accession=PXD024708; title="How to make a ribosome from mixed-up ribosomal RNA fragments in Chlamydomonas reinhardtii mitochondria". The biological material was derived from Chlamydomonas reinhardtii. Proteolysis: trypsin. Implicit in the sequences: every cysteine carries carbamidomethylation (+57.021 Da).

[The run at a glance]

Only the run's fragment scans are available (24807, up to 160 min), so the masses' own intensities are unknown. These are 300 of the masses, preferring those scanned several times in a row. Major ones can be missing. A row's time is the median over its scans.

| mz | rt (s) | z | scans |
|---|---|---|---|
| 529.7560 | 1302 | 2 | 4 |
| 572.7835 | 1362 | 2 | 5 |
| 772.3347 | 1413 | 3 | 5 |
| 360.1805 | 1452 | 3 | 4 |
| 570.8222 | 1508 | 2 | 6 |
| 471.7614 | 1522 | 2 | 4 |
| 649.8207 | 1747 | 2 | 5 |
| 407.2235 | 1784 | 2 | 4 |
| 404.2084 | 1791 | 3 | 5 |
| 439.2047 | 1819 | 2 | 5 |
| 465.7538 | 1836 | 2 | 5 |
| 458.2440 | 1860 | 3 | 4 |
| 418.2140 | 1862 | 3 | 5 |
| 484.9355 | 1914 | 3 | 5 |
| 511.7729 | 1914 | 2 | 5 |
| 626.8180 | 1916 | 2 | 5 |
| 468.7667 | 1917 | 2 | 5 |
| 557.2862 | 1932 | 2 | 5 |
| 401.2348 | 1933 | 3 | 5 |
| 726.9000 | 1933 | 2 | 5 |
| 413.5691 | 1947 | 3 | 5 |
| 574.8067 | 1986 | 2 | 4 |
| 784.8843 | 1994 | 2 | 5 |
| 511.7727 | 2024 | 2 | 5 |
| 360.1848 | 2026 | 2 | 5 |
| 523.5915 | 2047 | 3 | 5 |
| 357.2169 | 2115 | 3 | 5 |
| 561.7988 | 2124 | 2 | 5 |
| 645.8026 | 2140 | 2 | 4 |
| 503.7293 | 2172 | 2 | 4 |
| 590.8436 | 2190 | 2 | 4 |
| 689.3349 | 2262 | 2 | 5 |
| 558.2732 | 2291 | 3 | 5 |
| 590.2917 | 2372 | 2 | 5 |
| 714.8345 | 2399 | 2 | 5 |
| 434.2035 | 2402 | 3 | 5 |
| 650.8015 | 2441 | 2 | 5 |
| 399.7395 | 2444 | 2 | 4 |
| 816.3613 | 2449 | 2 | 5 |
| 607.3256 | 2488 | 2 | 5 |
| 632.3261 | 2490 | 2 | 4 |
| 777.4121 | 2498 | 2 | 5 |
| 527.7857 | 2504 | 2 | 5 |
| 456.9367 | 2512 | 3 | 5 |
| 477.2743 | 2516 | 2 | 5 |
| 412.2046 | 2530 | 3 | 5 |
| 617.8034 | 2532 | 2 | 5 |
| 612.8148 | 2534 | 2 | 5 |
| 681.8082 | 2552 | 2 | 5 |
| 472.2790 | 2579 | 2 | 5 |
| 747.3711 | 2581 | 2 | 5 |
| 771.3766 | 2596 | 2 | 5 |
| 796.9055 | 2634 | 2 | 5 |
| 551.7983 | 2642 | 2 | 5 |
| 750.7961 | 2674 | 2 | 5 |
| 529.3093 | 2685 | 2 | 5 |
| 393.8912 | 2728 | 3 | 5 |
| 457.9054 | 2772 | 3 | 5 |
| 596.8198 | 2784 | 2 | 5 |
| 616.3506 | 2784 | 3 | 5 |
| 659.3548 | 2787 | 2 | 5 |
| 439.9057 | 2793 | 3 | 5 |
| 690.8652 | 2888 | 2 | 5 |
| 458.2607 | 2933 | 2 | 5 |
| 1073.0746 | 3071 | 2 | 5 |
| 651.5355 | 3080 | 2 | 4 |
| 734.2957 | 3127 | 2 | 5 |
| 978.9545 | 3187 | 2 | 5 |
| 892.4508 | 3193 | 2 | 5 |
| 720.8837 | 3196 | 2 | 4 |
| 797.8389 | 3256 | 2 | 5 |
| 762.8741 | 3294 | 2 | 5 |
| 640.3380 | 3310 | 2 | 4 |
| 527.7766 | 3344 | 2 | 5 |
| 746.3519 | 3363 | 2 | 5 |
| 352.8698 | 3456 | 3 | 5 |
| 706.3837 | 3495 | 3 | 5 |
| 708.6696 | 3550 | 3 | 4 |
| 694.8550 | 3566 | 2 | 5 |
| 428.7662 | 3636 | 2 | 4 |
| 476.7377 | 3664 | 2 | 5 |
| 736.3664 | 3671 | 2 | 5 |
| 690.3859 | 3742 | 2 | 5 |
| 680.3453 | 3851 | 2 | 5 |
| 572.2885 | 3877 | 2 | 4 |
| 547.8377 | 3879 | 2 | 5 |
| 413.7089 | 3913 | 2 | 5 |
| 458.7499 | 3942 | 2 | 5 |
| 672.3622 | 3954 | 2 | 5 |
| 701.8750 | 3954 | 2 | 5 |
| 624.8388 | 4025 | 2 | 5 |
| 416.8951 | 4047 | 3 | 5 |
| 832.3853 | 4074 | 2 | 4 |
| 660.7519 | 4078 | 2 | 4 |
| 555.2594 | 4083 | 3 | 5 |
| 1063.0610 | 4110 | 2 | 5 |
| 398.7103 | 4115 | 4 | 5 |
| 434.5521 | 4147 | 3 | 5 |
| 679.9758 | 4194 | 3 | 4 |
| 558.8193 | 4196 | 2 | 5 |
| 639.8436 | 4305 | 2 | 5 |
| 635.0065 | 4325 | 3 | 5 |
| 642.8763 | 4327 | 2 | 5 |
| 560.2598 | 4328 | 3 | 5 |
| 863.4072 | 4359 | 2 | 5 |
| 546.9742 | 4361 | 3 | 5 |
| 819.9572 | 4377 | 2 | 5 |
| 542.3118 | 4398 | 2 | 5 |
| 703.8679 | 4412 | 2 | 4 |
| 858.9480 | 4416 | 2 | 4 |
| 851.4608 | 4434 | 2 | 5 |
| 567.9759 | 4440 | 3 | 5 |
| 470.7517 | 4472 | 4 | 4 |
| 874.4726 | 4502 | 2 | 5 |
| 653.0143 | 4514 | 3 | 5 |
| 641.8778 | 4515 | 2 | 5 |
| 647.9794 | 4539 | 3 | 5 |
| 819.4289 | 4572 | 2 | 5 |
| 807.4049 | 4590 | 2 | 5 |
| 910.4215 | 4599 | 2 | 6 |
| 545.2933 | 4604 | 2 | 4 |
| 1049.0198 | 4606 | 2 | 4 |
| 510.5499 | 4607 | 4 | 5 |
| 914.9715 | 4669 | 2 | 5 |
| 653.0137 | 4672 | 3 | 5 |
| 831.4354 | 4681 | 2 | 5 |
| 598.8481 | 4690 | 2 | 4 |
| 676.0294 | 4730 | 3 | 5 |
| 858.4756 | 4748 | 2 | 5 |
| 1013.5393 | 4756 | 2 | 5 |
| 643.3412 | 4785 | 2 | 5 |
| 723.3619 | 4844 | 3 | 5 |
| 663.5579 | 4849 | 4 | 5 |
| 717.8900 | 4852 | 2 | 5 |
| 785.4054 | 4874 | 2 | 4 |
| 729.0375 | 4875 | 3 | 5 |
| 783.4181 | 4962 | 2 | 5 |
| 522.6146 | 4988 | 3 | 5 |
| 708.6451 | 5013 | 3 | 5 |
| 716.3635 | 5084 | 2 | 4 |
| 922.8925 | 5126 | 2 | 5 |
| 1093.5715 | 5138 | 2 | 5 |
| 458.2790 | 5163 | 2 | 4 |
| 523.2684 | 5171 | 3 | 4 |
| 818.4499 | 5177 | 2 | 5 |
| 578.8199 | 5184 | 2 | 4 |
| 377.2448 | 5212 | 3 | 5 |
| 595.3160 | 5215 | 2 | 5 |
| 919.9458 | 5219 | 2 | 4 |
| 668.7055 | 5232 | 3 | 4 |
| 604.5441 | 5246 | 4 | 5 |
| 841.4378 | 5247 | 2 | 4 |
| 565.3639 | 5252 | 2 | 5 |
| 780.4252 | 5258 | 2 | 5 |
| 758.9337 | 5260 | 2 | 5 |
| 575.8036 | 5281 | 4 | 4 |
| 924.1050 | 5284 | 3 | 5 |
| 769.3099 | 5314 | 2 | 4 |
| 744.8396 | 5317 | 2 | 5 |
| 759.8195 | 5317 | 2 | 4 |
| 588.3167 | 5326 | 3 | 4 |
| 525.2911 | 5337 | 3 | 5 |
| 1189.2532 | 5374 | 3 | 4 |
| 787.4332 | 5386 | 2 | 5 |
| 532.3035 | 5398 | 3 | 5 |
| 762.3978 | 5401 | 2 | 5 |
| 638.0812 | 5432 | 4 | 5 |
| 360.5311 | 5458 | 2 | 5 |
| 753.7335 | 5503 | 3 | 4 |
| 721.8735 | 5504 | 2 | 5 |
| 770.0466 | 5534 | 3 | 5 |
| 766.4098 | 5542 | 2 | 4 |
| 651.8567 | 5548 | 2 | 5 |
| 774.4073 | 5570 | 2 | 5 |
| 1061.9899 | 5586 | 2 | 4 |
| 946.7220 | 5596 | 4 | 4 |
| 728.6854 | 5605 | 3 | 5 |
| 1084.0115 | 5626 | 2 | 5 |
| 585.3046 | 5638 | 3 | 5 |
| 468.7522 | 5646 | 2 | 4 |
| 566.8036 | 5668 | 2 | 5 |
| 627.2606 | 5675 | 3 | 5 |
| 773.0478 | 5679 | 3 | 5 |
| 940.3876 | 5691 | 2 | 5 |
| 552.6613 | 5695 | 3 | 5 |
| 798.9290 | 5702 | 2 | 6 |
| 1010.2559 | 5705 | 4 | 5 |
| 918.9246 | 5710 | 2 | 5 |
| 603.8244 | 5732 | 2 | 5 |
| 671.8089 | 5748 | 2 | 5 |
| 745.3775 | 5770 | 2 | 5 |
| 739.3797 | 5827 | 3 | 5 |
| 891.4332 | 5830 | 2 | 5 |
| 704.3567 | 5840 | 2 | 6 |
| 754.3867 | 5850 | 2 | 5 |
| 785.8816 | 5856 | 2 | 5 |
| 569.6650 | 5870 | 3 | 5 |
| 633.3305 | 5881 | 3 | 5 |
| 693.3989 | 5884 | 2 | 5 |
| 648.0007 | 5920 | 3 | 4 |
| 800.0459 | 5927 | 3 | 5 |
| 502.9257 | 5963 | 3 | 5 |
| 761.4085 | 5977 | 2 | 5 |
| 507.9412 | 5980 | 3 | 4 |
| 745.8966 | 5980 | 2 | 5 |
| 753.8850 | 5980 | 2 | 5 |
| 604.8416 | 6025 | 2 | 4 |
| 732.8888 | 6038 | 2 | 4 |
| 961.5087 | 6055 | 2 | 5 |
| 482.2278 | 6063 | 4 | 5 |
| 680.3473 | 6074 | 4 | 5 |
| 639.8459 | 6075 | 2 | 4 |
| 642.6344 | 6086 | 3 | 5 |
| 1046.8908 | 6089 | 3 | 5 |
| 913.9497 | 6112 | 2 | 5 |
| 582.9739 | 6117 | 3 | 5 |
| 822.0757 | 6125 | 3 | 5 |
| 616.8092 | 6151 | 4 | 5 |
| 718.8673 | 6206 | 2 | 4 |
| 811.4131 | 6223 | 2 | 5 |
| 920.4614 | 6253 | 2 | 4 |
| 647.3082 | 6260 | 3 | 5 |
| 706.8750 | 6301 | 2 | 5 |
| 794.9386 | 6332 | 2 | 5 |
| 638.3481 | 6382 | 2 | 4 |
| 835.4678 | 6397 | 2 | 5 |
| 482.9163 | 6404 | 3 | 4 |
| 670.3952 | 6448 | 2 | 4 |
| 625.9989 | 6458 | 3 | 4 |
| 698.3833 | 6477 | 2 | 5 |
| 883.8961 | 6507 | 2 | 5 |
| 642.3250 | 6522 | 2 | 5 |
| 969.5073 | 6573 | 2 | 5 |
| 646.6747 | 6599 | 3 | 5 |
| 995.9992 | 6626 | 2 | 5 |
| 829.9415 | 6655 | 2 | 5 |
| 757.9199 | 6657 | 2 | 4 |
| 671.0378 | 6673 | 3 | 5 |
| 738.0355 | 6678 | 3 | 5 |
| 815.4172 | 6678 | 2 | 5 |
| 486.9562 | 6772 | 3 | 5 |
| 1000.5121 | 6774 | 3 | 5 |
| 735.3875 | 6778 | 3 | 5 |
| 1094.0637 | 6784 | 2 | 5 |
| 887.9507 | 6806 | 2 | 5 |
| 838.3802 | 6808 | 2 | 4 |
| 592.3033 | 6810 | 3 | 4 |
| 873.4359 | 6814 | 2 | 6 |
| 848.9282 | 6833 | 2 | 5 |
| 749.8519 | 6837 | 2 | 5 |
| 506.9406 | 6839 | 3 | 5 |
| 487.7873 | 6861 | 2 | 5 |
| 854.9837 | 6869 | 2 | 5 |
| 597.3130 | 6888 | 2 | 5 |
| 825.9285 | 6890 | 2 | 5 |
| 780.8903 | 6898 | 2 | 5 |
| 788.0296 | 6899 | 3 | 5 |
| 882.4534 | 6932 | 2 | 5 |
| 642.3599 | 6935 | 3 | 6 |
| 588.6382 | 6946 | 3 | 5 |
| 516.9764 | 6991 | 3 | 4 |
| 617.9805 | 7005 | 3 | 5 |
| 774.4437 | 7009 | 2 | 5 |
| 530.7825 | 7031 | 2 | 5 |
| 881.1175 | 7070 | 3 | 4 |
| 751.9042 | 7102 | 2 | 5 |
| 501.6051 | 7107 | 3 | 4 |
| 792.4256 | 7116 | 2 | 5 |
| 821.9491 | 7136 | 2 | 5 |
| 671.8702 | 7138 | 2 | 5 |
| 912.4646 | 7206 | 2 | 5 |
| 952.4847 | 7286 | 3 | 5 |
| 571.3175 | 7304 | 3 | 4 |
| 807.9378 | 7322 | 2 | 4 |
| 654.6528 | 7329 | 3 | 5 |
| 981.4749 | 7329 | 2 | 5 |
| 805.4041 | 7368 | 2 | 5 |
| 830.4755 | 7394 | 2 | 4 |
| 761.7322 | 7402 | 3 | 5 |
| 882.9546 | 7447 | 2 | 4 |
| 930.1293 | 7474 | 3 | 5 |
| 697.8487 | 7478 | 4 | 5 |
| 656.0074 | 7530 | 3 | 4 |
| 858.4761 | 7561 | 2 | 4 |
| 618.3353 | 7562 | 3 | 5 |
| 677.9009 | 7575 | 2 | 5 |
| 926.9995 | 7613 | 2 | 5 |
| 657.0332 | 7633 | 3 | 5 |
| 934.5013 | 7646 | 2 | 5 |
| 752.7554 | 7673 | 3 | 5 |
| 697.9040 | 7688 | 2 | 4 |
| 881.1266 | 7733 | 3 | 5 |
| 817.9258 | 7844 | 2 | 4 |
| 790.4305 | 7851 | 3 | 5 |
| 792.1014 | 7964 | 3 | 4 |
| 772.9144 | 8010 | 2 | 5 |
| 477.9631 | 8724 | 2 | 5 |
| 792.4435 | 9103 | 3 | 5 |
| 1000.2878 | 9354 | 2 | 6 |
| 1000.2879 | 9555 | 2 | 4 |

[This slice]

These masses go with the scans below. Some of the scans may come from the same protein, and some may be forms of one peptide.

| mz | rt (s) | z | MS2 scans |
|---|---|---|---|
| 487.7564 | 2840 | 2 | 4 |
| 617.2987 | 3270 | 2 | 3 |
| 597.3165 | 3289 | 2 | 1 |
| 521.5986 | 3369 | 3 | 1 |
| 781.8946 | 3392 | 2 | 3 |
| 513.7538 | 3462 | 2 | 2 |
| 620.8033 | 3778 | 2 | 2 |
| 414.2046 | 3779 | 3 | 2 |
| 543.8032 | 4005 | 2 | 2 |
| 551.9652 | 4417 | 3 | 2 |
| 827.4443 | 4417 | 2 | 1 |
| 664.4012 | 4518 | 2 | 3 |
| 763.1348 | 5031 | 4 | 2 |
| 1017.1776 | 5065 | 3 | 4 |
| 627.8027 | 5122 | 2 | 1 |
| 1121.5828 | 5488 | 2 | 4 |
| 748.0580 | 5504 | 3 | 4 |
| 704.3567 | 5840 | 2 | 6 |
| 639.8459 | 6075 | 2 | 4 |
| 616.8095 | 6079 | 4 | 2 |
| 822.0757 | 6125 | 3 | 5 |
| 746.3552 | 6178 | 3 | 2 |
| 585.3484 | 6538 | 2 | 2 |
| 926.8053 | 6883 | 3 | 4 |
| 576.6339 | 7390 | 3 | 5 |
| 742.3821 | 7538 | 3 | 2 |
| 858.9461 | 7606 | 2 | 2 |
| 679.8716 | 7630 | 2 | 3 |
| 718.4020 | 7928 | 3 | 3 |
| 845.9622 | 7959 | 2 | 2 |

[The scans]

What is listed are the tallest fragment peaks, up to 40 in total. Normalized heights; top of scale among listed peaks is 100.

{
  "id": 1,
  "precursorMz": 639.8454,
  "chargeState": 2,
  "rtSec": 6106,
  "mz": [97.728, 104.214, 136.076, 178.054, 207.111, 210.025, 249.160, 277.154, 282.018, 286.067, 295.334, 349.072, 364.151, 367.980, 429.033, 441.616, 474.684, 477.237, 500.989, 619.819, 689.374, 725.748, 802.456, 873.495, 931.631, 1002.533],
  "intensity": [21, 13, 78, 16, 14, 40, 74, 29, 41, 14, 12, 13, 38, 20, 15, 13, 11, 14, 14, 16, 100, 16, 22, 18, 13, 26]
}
Plausible peptides: {"LYEALPFQAAR": "90%"}
Ions assigned: 689.374: y6, 802.456: y7, 873.495: y8, 1002.533: y9, 277.154: b2, 477.237: b4, 249.160: a2, 364.151: internal YEA, 136.076: Imm-Y

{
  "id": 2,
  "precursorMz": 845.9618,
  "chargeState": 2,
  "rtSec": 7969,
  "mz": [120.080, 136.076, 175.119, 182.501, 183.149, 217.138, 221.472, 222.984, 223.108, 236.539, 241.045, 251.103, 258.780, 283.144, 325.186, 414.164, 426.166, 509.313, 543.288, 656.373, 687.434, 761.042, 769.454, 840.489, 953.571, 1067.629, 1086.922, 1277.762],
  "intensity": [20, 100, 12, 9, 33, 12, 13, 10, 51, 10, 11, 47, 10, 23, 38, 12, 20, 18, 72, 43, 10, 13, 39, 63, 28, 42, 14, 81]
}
Plausible peptides: {"SYYPLNLALLPEAAR": "99%"}
Ions assigned: 175.119: y1, 543.288: y5, 656.373: y6, 769.454: y7, 840.489: y8, 953.571: y9, 1067.629: y10, 1277.762: y12, 251.103: b2, 414.164: b3, 223.108: a2, 325.186: internal PLN, 136.076: Imm-Y

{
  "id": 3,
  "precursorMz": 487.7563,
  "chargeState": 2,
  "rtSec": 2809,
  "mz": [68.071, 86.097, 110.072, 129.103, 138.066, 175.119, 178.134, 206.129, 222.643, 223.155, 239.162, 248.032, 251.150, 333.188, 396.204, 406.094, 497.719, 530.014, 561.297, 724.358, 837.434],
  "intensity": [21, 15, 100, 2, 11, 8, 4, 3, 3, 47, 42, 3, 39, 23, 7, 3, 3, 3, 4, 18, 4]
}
Plausible peptides: {"HLYLDGTR": "99%"}
Ions assigned: 175.119: y1, 333.188: y3, 561.297: y5, 724.358: y6, 837.434: y7, 251.150: b2, 396.204: b3-H2O, 223.155: a2, 86.097: Imm-L/I, 110.072: Imm-H

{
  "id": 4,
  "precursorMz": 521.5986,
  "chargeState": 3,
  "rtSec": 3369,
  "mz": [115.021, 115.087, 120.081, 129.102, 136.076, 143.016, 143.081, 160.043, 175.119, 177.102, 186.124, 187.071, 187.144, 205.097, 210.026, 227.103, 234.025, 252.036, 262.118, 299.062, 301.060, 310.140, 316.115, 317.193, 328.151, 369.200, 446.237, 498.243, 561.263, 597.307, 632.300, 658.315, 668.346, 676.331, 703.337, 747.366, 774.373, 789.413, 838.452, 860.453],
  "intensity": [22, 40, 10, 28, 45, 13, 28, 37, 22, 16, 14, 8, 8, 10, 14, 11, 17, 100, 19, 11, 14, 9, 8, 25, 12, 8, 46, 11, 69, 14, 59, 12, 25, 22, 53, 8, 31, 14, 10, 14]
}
Plausible peptides: {"YGKPETLAAADEAAR": "99%"}
Ions assigned: 175.119: y1, 317.193: y3, 561.263: y5, 632.300: y6, 703.337: y7, 774.373: y8, 446.237: b4, 676.331: b6, 789.413: b7, 860.453: b8, 658.315: b6-H2O, 115.087: internal AA-CO, 143.081: internal AA, 186.124: internal GK, 187.071: internal AD, 227.103: internal PE, 310.140: internal PET-H2O, 316.115: internal ADE, 328.151: internal PET, 136.076: Imm-Y
Looks chimeric with: GFGLAVEHGR, 2+, precursor 521.77. Ions: 205.097: b2, 262.118: b3, 369.200: y3, 498.243: y4, 597.307: y5, 668.346: y6, 838.452: y8

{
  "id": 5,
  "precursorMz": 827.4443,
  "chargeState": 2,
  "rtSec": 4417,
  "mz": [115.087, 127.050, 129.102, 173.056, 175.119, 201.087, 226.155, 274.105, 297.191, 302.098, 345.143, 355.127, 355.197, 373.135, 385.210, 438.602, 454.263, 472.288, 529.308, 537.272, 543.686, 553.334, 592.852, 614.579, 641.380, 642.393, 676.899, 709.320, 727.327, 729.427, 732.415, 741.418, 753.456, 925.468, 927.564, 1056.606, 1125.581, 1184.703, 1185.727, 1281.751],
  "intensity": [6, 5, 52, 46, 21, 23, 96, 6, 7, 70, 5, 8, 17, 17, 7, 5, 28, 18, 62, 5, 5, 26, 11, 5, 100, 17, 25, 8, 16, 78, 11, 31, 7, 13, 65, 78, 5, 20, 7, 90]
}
Plausible peptides: {"GDEAPKEVVSLGPTVR": "99%"}
Ions assigned: 175.119: y1, 472.288: y4, 529.308: y5, 642.393: y6, 729.427: y7, 927.564: y9, 1056.606: y10, 1184.703: y11, 592.852: y11²⁺, 1281.751: y12, 641.380: y12²⁺, 676.899: y13²⁺, 741.418: y14²⁺, 173.056: b2, 302.098: b3, 373.135: b4, 727.327: b7, 925.468: b9, 1125.581: b11, 732.415: y14-H2O²⁺, 355.127: b4-H2O, 709.320: b7-H2O, 274.105: a3, 345.143: a4, 201.087: internal EA, 226.155: internal PK, 297.191: internal APK, 355.197: internal PKE, 454.263: internal PKEV, 553.334: internal PKEVV

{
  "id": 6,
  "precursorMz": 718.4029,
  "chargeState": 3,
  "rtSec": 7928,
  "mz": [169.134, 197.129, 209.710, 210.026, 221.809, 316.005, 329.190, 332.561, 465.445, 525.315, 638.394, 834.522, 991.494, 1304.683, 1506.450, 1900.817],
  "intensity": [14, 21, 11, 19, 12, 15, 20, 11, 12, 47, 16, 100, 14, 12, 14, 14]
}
Plausible peptides: {"GVMDAHGPLLQSLPVLPVPGR": "90%"}
Ions assigned: 329.190: y3, 525.315: y5, 638.394: y6, 834.522: y8, 991.494: b10, 169.134: internal PV-CO, 197.129: internal PV

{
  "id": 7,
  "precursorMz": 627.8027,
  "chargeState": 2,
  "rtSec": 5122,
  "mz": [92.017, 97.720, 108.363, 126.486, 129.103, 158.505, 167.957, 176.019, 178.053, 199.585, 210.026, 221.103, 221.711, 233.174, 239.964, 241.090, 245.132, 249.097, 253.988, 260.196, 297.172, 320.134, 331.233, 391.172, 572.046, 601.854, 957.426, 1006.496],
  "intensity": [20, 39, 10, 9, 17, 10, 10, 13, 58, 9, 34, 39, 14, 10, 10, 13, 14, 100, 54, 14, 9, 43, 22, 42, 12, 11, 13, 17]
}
Plausible peptides: {"(-17.03)-QHAAMCLEALK": "99%"}
Ions assigned: 260.196: y2, 331.233: y3, 1006.496: y9, 249.097: b2, 320.134: b3, 391.172: b4, 129.103: y1-H2O, 221.103: a2

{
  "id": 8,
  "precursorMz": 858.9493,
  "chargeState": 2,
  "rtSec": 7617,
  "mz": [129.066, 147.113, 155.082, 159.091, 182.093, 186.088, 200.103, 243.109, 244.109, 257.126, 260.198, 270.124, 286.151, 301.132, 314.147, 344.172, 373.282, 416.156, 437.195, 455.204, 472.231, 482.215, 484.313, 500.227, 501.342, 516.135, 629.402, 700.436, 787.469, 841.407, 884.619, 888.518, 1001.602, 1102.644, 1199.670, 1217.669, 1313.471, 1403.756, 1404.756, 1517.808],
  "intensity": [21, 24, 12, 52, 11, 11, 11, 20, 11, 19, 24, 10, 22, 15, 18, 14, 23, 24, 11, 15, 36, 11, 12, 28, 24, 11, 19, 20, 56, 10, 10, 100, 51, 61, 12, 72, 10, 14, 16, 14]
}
Plausible peptides: {"GAAGGWDTLTSAQQLLK": "99%"}
Ions assigned: 147.113: y1, 260.198: y2, 373.282: y3, 501.342: y4, 629.402: y5, 700.436: y6, 787.469: y7, 888.518: y8, 1001.602: y9, 1102.644: y10, 1217.669: y11, 1403.756: y12, 1517.808: y14, 129.066: b2, 200.103: b3, 257.126: b4, 314.147: b5, 500.227: b6, 484.313: y4-NH3, 1199.670: y11-H2O, 182.093: b3-H2O, 482.215: b6-H2O, 286.151: a5, 472.231: a6, 186.088: internal AGG, 244.109: internal GW, 301.132: internal GGW, 416.156: internal GGWD, 159.091: Imm-W, 1404.756: y12 13C

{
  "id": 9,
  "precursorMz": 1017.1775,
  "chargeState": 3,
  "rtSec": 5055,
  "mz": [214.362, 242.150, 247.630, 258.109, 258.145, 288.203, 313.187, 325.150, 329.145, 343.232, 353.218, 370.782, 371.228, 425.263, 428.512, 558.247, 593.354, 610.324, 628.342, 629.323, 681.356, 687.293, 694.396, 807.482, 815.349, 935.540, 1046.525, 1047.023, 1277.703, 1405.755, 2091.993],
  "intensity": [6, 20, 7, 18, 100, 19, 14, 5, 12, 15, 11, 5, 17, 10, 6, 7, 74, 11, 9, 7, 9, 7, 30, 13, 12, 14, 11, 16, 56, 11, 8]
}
Plausible peptides: {"SVALQEAGTTPSTSGQEQPSSAQLTPAHLR": "90%"}
Ions assigned: 288.203: y2, 425.263: y3, 593.354: y5, 694.396: y6, 807.482: y7, 935.540: y8, 1277.703: y12, 1405.755: y13, 1046.525: y20²⁺, 258.145: b3, 371.228: b4, 353.218: b4-H2O, 610.324: b6-H2O, 681.356: b7-H2O, 343.232: a4, 242.150: internal LQ, 258.109: internal QE, 313.187: internal ALQ, 329.145: internal QEA, 1047.023: y20²⁺ 13C

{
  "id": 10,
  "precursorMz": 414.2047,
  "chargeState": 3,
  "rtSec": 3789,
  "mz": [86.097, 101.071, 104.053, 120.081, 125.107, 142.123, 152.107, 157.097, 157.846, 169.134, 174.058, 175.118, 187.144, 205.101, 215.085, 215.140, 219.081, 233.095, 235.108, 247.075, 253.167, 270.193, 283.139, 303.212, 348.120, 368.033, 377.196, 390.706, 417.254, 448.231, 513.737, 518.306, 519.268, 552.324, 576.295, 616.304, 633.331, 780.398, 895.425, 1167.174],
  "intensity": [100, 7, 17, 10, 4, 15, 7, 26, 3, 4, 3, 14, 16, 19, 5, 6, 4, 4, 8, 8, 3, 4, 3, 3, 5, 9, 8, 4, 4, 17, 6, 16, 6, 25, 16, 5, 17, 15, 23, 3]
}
Plausible peptides: {"LTMDFDTNKR": "99%"}
Ions assigned: 175.118: y1, 303.212: y2, 417.254: y3, 518.306: y4, 633.331: y5, 780.398: y6, 390.706: y6²⁺, 895.425: y7, 513.737: y8²⁺, 215.140: b2, 616.304: y5-NH3, 187.144: a2, 205.101: internal TM-CO, 215.085: internal TM-H2O, 219.081: internal MD-CO, 233.095: internal TM, 247.075: internal MD, 348.120: internal TMD, 86.097: Imm-L/I, 104.053: Imm-M, 120.081: Imm-F

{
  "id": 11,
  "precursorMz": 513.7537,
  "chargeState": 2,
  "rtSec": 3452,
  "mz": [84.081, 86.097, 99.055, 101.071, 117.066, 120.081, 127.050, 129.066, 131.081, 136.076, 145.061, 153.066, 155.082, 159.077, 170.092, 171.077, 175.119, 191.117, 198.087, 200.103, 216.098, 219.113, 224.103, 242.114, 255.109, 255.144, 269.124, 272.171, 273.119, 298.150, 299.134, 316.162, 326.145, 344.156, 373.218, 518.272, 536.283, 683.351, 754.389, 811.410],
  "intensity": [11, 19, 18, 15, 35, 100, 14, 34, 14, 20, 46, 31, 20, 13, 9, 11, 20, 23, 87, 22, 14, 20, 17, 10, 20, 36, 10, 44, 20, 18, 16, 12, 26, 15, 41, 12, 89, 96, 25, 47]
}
Plausible peptides: {"GSAGAFYTPR": "99%"}
Ions assigned: 175.119: y1, 272.171: y2, 373.218: y3, 536.283: y4, 683.351: y5, 754.389: y6, 811.410: y7, 145.061: b2, 216.098: b3, 273.119: b4, 344.156: b5, 255.144: y2-NH3, 518.272: y4-H2O, 127.050: b2-H2O, 198.087: b3-H2O, 255.109: b4-H2O, 326.145: b5-H2O, 117.066: a2, 316.162: a5, 101.071: internal AG-CO, 129.066: internal AG, 131.081: internal SA-CO, 159.077: internal SA, 191.117: internal AF-CO, 200.103: internal AGA, 219.113: internal AF, 120.081: Imm-F, 136.076: Imm-Y

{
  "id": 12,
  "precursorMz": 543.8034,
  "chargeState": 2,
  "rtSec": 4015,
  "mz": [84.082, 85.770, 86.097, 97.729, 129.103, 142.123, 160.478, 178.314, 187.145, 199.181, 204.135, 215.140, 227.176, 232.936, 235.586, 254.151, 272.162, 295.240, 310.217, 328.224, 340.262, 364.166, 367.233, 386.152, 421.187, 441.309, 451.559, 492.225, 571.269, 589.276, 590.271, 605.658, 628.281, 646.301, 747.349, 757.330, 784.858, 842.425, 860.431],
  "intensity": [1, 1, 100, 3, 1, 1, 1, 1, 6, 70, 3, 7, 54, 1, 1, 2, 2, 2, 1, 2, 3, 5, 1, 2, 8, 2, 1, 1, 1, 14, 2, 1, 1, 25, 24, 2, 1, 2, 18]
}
Plausible peptides: {"LLLTGPAGCGK": "99%"}
Ions assigned: 204.135: y2, 364.166: y3, 421.187: y4, 492.225: y5, 589.276: y6, 646.301: y7, 747.349: y8, 860.431: y9, 227.176: b2, 340.262: b3, 441.309: b4, 129.103: y1-H2O, 842.425: y9-H2O, 199.181: a2, 187.145: internal LT-CO, 215.140: internal LT, 254.151: internal LTG-H2O, 272.162: internal LTG, 328.224: internal LLT, 386.152: internal PAGC, 84.082: Imm-K-NH3, 86.097: Imm-L/I

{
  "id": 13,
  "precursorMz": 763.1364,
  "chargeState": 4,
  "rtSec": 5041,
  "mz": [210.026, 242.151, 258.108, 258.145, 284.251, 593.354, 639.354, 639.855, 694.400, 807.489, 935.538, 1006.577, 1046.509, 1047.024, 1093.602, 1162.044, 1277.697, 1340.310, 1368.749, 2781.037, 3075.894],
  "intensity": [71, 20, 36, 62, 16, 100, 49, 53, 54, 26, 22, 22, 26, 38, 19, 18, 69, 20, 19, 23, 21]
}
Same neutral mass as scan 9, at another charge and at about the same time. Recurring here: scan 9's b3, y5, y6, y7, y8, y12 and y20²⁺.
Plausible peptides: {"SVALQEAGTTPSTSGQEQPSSAQLTPAHLR": "90%"}
Ions assigned: 593.354: y5, 694.400: y6, 807.489: y7, 935.538: y8, 1006.577: y9, 1093.602: y10, 1277.697: y12, 639.354: y12²⁺, 1046.509: y20²⁺, 258.145: b3, 242.151: internal LQ, 258.108: internal QE, 639.855: y12²⁺ 13C

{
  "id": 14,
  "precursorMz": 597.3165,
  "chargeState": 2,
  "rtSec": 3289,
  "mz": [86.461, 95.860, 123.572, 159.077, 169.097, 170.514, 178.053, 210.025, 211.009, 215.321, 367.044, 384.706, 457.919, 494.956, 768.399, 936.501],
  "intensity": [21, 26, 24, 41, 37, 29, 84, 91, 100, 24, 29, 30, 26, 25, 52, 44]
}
Plausible peptides: {"SAVPAPGEVPNR": "75%"}
Ions assigned: 768.399: y7, 384.706: y7²⁺, 936.501: y9, 159.077: b2

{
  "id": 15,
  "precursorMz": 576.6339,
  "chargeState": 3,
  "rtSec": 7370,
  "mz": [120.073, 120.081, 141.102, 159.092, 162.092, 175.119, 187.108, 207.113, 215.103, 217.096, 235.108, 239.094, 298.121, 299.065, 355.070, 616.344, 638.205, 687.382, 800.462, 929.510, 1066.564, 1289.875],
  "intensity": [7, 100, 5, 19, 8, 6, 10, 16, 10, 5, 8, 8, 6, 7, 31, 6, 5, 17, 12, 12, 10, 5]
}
Plausible peptides: {"FSIWQHELAQEALR": "99%"}
Ions assigned: 175.119: y1, 616.344: y5, 687.382: y6, 800.462: y7, 929.510: y8, 1066.564: y9, 235.108: b2, 217.096: b2-H2O, 207.113: a2, 120.081: Imm-F, 159.092: Imm-W

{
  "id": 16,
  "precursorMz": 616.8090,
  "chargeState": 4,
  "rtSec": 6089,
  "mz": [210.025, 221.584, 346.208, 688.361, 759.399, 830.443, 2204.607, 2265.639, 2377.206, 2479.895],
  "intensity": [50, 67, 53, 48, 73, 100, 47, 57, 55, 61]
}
Plausible peptides: {"VKADRDESSPYAAMLAAQDVAQK": "60%"}
Ions assigned: 346.208: y3, 688.361: y6, 759.399: y7, 830.443: y8

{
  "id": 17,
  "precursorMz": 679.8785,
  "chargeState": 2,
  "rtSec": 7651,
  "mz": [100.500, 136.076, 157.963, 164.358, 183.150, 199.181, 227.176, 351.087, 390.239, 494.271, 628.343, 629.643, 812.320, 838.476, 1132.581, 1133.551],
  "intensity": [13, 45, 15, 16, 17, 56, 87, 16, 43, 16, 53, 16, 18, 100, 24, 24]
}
Plausible peptides: {"IIYMPLPDALGR": "90%"}
Ions assigned: 628.343: y6, 838.476: y8, 1132.581: y10, 227.176: b2, 390.239: b3, 199.181: a2, 136.076: Imm-Y

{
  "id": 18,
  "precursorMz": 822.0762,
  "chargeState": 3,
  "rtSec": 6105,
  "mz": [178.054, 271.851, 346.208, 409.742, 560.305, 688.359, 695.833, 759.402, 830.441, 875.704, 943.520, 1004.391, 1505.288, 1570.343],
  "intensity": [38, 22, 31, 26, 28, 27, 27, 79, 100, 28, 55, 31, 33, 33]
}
Plausible peptides: {"VKADRDESSPYAAMLAAQDVAQK": "90%"}
Ions assigned: 346.208: y3, 560.305: y5, 688.359: y6, 759.402: y7, 830.441: y8, 943.520: y9, 695.833: b13²⁺

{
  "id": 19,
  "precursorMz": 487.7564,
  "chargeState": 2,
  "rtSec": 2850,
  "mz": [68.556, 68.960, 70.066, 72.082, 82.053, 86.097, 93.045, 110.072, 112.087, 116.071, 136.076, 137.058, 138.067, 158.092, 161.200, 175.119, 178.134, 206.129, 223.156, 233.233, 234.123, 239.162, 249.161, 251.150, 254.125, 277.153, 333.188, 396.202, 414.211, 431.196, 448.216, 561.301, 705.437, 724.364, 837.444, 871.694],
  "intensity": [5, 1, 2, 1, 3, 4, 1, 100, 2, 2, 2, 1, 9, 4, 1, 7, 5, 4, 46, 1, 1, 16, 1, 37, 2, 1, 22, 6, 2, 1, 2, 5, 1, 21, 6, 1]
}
Same precursor as scan 3. Shared peaks include scan 3's b2, y1, y3, y5, y6 and y7.
Plausible peptides: {"HLYLDGTR": "99%"}
Ions assigned: 175.119: y1, 333.188: y3, 448.216: y4, 561.301: y5, 724.364: y6, 837.444: y7, 251.150: b2, 414.211: b3, 158.092: y1-NH3, 396.202: b3-H2O, 223.156: a2, 249.161: internal LY-CO, 277.153: internal LY, 86.097: Imm-L/I, 110.072: Imm-H, 112.087: Imm-R-NH3, 136.076: Imm-Y

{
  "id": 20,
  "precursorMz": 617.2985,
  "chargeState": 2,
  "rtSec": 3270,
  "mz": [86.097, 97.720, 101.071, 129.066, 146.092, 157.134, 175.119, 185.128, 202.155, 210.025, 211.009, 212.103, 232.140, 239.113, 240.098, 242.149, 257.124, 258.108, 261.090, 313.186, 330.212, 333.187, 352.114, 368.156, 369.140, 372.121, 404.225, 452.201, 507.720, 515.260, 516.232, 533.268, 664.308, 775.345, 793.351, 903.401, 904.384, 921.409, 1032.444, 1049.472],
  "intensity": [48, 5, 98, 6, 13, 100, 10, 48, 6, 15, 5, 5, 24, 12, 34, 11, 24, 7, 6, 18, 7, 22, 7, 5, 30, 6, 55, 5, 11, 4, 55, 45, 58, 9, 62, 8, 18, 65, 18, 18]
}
Plausible peptides: {"ALQQEMEATGR": "99%"}
Ions assigned: 175.119: y1, 232.140: y2, 333.187: y3, 404.225: y4, 533.268: y5, 664.308: y6, 793.351: y7, 921.409: y8, 1049.472: y9, 185.128: b2, 313.186: b3, 515.260: y5-H2O, 775.345: y7-H2O, 903.401: y8-H2O, 904.384: y8-NH3, 452.201: y8-H2O²⁺, 1032.444: y9-NH3, 157.134: a2, 240.098: internal QE-H2O, 242.149: internal LQ, 257.124: internal QQ, 258.108: internal QE, 261.090: internal EM, 86.097: Imm-L/I, 101.071: Imm-Q

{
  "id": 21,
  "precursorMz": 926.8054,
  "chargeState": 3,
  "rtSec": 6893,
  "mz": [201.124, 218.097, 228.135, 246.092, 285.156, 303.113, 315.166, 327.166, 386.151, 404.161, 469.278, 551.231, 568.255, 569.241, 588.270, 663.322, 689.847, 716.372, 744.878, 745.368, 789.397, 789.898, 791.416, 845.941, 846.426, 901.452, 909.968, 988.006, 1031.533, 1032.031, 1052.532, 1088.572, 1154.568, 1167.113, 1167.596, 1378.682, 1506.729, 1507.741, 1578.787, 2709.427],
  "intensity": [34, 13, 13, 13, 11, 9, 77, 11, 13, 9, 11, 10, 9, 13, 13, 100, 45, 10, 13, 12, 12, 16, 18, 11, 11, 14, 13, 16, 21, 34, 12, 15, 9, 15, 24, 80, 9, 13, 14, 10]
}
Plausible peptides: {"SINMGTLSGVQLAQPQTNFKPYGGNR": "99%"}
Ions assigned: 663.322: y6, 791.416: y7, 1052.532: y9, 1378.682: y12, 689.847: y12²⁺, 1506.729: y13, 789.397: y14²⁺, 845.941: y15²⁺, 909.968: y16²⁺, 988.006: y18²⁺, 1031.533: y19²⁺, 1167.113: y22²⁺, 201.124: b2, 315.166: b3, 744.878: y13-H2O²⁺, 745.368: y13-NH3²⁺, 901.452: y16-NH3²⁺, 218.097: internal NM-CO, 228.135: internal IN, 246.092: internal NM, 285.156: internal GVQ, 303.113: internal NMG, 327.166: internal PQT, 404.161: internal NMGT, 716.372: internal PQTNFK, 789.898: y14²⁺ 13C, 1032.031: y19²⁺ 13C, 1507.741: y13 13C

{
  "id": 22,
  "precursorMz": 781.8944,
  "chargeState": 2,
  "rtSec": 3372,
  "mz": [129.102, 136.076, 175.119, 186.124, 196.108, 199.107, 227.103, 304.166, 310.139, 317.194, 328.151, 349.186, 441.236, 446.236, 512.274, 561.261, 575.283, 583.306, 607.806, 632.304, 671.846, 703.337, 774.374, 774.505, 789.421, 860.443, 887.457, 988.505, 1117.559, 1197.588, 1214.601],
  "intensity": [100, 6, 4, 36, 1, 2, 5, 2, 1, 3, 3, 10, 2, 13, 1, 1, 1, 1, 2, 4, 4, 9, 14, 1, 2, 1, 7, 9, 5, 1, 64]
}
Same neutral mass as scan 4, in a different charge state and at about the same time. The peaks in common include that scan's b7, b8, y1, y3, y5, y6, y7 and y8.
Plausible peptides: {"YGKPETLAAADEAAR": "99%"}
Ions assigned: 175.119: y1, 317.194: y3, 561.261: y5, 632.304: y6, 703.337: y7, 774.374: y8, 887.457: y9, 988.505: y10, 1214.601: y12, 607.806: y12²⁺, 671.846: y13²⁺, 349.186: b3, 446.236: b4, 575.283: b5, 789.421: b7, 860.443: b8, 1117.559: b11, 1197.588: y12-NH3, 186.124: internal GK, 199.107: internal PE-CO, 227.103: internal PE, 310.139: internal PET-H2O, 328.151: internal PET, 441.236: internal PETL, 512.274: internal PETLA, 583.306: internal PETLAA, 136.076: Imm-Y

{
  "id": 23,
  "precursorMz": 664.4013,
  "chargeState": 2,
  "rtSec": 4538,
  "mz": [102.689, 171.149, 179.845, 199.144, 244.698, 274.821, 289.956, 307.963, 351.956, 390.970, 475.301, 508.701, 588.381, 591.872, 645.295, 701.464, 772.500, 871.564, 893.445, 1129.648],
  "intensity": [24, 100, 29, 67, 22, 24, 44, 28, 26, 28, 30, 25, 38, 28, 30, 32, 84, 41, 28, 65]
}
Plausible peptides: {"VVEEVALIATKR": "99%"}
Ions assigned: 475.301: y4, 588.381: y5, 701.464: y6, 772.500: y7, 871.564: y8, 1129.648: y10, 199.144: b2, 171.149: a2

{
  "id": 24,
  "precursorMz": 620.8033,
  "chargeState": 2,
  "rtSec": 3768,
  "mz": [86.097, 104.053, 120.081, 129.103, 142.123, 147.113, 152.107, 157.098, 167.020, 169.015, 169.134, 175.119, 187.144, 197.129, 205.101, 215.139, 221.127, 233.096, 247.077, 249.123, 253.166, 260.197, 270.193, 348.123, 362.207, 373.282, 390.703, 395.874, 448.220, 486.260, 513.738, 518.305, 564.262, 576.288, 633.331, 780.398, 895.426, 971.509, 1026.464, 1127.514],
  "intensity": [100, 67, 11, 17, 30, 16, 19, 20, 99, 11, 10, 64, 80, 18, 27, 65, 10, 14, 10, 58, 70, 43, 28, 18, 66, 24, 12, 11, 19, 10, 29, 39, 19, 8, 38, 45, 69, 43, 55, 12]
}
The same neutral mass as scan 10, at another charge and at about the same time. Shared peaks include scan 10's b2, y1, y4, y5, y6, y6²⁺, y7 and y8²⁺.
Plausible peptides: {"LTMDFDTNKR": "99%"}
Ions assigned: 175.119: y1, 518.305: y4, 633.331: y5, 780.398: y6, 390.703: y6²⁺, 895.426: y7, 448.220: y7²⁺, 1026.464: y8, 513.738: y8²⁺, 1127.514: y9, 564.262: y9²⁺, 215.139: b2, 197.129: b2-H2O, 187.144: a2, 205.101: internal TM-CO, 233.096: internal TM, 247.077: internal MD, 348.123: internal TMD, 86.097: Imm-L/I, 104.053: Imm-M, 120.081: Imm-F

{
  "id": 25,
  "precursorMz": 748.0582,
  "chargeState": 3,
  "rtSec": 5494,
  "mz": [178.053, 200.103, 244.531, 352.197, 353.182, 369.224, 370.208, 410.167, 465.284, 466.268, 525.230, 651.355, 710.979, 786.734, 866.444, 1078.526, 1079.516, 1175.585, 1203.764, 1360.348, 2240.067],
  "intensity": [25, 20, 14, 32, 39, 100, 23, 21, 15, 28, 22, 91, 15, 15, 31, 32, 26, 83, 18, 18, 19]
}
Plausible peptides: {"QLQLLGSGAAQPPDSQPGQPPR": "90%"}
Ions assigned: 369.224: y3, 651.355: y6, 866.444: y8, 1078.526: y10, 1175.585: y11, 370.208: b3, 352.197: b3-H2O, 353.182: b3-NH3, 465.284: b4-H2O, 466.268: b4-NH3, 200.103: internal AQ, 525.230: internal PPDSQ

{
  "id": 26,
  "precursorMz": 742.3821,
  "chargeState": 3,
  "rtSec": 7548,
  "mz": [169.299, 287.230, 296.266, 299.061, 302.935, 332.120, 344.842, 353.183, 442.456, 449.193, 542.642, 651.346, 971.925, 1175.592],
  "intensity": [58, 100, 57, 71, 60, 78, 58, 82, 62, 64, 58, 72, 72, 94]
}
Relative to scan 25, this peptide measures about 17.03 Da lighter. The peaks in common include that scan's y6 and y11. Shifted by that mass: that scan's b3 to 353.183.
Plausible peptides: {"(-17.03)-QLQLLGSGAAQPPDSQPGQPPR": "60%"}
Ions assigned: 651.346: y6, 1175.592: y11, 353.183: b3

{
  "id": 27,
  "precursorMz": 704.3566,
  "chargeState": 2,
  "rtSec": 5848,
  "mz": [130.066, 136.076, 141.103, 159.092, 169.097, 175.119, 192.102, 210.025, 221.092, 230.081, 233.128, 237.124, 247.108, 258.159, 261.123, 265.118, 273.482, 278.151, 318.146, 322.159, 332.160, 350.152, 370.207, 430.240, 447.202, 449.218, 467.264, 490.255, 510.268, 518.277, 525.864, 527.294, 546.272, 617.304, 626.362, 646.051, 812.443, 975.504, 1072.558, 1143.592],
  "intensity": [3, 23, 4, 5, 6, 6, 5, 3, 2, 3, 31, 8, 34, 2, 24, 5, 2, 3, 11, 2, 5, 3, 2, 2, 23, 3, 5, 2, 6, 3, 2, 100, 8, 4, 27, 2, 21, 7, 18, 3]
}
Plausible peptides: {"YTAPYWVPPSAR": "99%"}
Ions assigned: 175.119: y1, 430.240: y4, 527.294: y5, 626.362: y6, 812.443: y7, 975.504: y8, 1072.558: y9, 1143.592: y10, 265.118: b2, 510.268: y5-NH3, 247.108: b2-H2O, 318.146: b3-H2O, 237.124: a2, 141.103: internal AP-CO, 169.097: internal AP, 233.128: internal PY-CO, 261.123: internal PY, 332.160: internal APY, 350.152: internal YW, 447.202: internal PYW, 449.218: internal YWV, 546.272: internal PYWV, 136.076: Imm-Y, 159.092: Imm-W

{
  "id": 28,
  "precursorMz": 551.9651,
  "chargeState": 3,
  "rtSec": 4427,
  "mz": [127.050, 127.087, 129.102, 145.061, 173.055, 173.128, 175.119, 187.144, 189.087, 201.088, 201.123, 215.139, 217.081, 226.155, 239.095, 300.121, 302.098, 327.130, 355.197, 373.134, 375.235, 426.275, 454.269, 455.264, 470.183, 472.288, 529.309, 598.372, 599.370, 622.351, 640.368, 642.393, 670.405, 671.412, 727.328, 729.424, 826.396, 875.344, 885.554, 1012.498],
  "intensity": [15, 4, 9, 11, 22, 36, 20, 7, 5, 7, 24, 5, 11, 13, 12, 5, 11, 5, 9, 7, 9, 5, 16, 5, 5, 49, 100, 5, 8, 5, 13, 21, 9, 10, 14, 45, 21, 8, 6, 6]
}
The same neutral mass as scan 5, at another charge and at about the same time. Shared peaks include that scan's b3, b4, b7, y1, y4, y5, y6 and y7.
Plausible peptides: {"GDEAPKEVVSLGPTVR": "99%"}
Ions assigned: 175.119: y1, 375.235: y3, 472.288: y4, 529.309: y5, 642.393: y6, 729.424: y7, 173.055: b2, 302.098: b3, 373.134: b4, 470.183: b5, 727.328: b7, 826.396: b8, 1012.498: b10, 455.264: y4-NH3, 145.061: a2, 173.128: internal SL-CO, 201.088: internal EA, 201.123: internal SL, 226.155: internal PK, 355.197: internal PKE, 454.269: internal PKEV, 640.368: internal PKEVVS

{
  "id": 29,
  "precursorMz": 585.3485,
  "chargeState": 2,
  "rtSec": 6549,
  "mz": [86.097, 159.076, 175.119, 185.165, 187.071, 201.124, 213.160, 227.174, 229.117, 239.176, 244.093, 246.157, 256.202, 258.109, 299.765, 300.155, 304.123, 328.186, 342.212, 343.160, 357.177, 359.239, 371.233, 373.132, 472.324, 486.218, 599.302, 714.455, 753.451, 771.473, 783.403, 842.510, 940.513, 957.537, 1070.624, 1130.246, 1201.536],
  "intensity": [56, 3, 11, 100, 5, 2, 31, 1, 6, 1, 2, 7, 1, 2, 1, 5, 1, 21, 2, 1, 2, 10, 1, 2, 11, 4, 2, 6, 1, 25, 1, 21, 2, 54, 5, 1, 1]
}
Plausible peptides: {"VLDAGELILAR": "99%"}
Ions assigned: 175.119: y1, 246.157: y2, 359.239: y3, 472.324: y4, 714.455: y6, 771.473: y7, 842.510: y8, 957.537: y9, 1070.624: y10, 213.160: b2, 328.186: b3, 342.212: y3-NH3, 940.513: y9-NH3, 185.165: a2, 159.076: internal DA-CO, 187.071: internal DA, 201.124: internal LD-CO, 227.174: internal LI, 229.117: internal LD, 244.093: internal DAG, 258.109: internal AGE, 300.155: internal LDA, 357.177: internal LDAG, 86.097: Imm-L/I

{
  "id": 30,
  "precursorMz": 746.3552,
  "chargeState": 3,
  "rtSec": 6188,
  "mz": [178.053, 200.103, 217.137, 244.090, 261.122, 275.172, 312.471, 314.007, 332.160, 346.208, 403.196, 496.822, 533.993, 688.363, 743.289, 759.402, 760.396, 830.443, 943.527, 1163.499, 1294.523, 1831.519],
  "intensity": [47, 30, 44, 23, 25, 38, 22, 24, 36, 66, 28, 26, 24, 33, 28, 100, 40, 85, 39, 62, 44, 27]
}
Compared with scan 18, this peptide measures about 227.16 Da lighter. Recurring here: scan 18's y3, y6, y7, y8 and y9.
Plausible peptides: {"ADRDESSPYAAMLAAQDVAQK": "90%"}
Ions assigned: 275.172: y2, 346.208: y3, 688.363: y6, 759.402: y7, 830.443: y8, 943.527: y9, 1163.499: b11, 1294.523: b12, 743.289: b7-H2O, 200.103: internal AQ, 261.122: internal PY, 332.160: internal PYA, 403.196: internal PYAA

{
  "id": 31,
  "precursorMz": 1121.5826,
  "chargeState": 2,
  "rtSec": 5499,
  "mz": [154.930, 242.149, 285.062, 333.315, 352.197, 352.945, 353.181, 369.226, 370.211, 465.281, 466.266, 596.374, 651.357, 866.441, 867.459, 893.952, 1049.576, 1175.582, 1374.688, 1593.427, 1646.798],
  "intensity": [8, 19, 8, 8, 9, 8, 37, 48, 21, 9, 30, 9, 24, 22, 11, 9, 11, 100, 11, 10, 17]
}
Same neutral mass as scan 25, in a different charge state and at about the same time. Shared peaks include scan 25's b3, y3, y6, y8 and y11.
Plausible peptides: {"QLQLLGSGAAQPPDSQPGQPPR": "90%"}
Ions assigned: 369.226: y3, 651.357: y6, 866.441: y8, 1175.582: y11, 1374.688: y13, 1646.798: y17, 242.149: b2, 370.211: b3, 596.374: b5, 352.197: b3-H2O, 353.181: b3-NH3, 465.281: b4-H2O, 466.266: b4-NH3, 1049.576: b11-H2O

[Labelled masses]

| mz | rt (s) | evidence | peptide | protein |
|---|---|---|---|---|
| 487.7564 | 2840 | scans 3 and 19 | HLYLDGTR | Uncharacterized protein (A0A2K3DBX4) |
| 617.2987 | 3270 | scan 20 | ALQQEMEATGR | Small ribosomal subunit protein mS29 (A0A2K3DXG4) |
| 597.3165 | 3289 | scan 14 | SAVPAPGEVPNR (uncertain) | AAA+ ATPase domain-containing protein (A0A2K3DLF7), if the peptide is right |
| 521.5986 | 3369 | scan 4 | YGKPETLAAADEAAR | Uncharacterized protein (A0A2K3DBX4) |
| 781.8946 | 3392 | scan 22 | YGKPETLAAADEAAR | Uncharacterized protein (A0A2K3DBX4) |
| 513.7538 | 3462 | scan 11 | GSAGAFYTPR | Small ribosomal subunit protein mS29 (A0A2K3DXG4) |
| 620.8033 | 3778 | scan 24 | LTMDFDTNKR | Uncharacterized protein (A8JGK1) |
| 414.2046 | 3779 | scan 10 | LTMDFDTNKR | Uncharacterized protein (A8JGK1) |
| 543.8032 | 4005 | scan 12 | LLLTGPAGCGK | Small ribosomal subunit protein mS29 (A0A2K3DXG4) |
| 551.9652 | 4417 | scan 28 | GDEAPKEVVSLGPTVR | RPS14 |
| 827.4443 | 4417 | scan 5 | GDEAPKEVVSLGPTVR | RPS14 |
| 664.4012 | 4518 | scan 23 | VVEEVALIATKR | Uncharacterized protein (A8JGK1) |
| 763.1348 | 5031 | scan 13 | SVALQEAGTTPSTSGQEQPSSAQLTPAHLR | Small ribosomal subunit protein mS29 (A0A2K3DXG4) |
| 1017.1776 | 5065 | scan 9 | SVALQEAGTTPSTSGQEQPSSAQLTPAHLR | Small ribosomal subunit protein mS29 (A0A2K3DXG4) |
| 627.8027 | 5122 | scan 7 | (-17.03)-QHAAMCLEALK | Uncharacterized protein (A0A2K3DBX4) |
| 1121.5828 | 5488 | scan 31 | QLQLLGSGAAQPPDSQPGQPPR | Small ribosomal subunit protein mS29 (A0A2K3DXG4) |
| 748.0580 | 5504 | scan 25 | QLQLLGSGAAQPPDSQPGQPPR | Small ribosomal subunit protein mS29 (A0A2K3DXG4) |
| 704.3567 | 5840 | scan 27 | YTAPYWVPPSAR | Uncharacterized protein (A0A2K3DBX4) |
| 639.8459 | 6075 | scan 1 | LYEALPFQAAR | Uncharacterized protein (A0A2K3DBX4) |
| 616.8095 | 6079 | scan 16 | VKADRDESSPYAAMLAAQDVAQK (uncertain) | RPS14, if the peptide is right |
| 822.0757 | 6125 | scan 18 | VKADRDESSPYAAMLAAQDVAQK | RPS14 |
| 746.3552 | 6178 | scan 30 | ADRDESSPYAAMLAAQDVAQK | RPS14 |
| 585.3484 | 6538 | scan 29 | VLDAGELILAR | Small ribosomal subunit protein mS29 (A0A2K3DXG4) |
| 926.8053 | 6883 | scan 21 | SINMGTLSGVQLAQPQTNFKPYGGNR | Uncharacterized protein (A8JGK1) |
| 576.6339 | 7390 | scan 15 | FSIWQHELAQEALR | Uncharacterized protein (A0A2K3DBX4) |
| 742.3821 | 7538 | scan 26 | (-17.03)-QLQLLGSGAAQPPDSQPGQPPR (uncertain) | Small ribosomal subunit protein mS29 (A0A2K3DXG4), if the peptide is right |
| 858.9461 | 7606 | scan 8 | GAAGGWDTLTSAQQLLK | Small ribosomal subunit protein mS29 (A0A2K3DXG4) |
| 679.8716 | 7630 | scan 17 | IIYMPLPDALGR | AAA+ ATPase domain-containing protein (A0A2K3DLF7) |
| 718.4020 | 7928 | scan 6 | GVMDAHGPLLQSLPVLPVPGR | Small ribosomal subunit protein mS29 (A0A2K3DXG4) |
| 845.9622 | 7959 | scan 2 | SYYPLNLALLPEAAR | Small ribosomal subunit protein mS29 (A0A2K3DXG4) |

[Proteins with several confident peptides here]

- Scans 1, 3, 4, 7, 15, 19, 22 and 27: 6 peptides of Uncharacterized protein (CHLRE_10g461650v5, A0A2K3DBX4). These scans cover residues 38-45, 54-65, 88-98, 179-204 and 231-244 of its 249 residues.
- Scans 2, 6, 8, 9, 11, 12, 13, 20, 25, 29 and 31: 9 peptides of Small ribosomal subunit protein mS29 (CHLRE_03g176700v5, A0A2K3DXG4). These scans cover residues 38-92, 104-114, 138-148, 187-224, 307-328 and 361-371 of its 485 residues. Scan 26 may belong here too.
- Scans 5, 18, 28 and 30: 3 peptides of Small ribosomal subunit protein uS11 (RPS14, P46295). These scans cover residues 9-24 and 64-86 of its 153 residues. Scan 16 may belong here too.
- Scans 10, 21, 23 and 24: 3 peptides of Uncharacterized protein (CHLRE_12g498250v5, A8JGK1). These scans cover residues 24-45 and 108-133 of its 139 residues.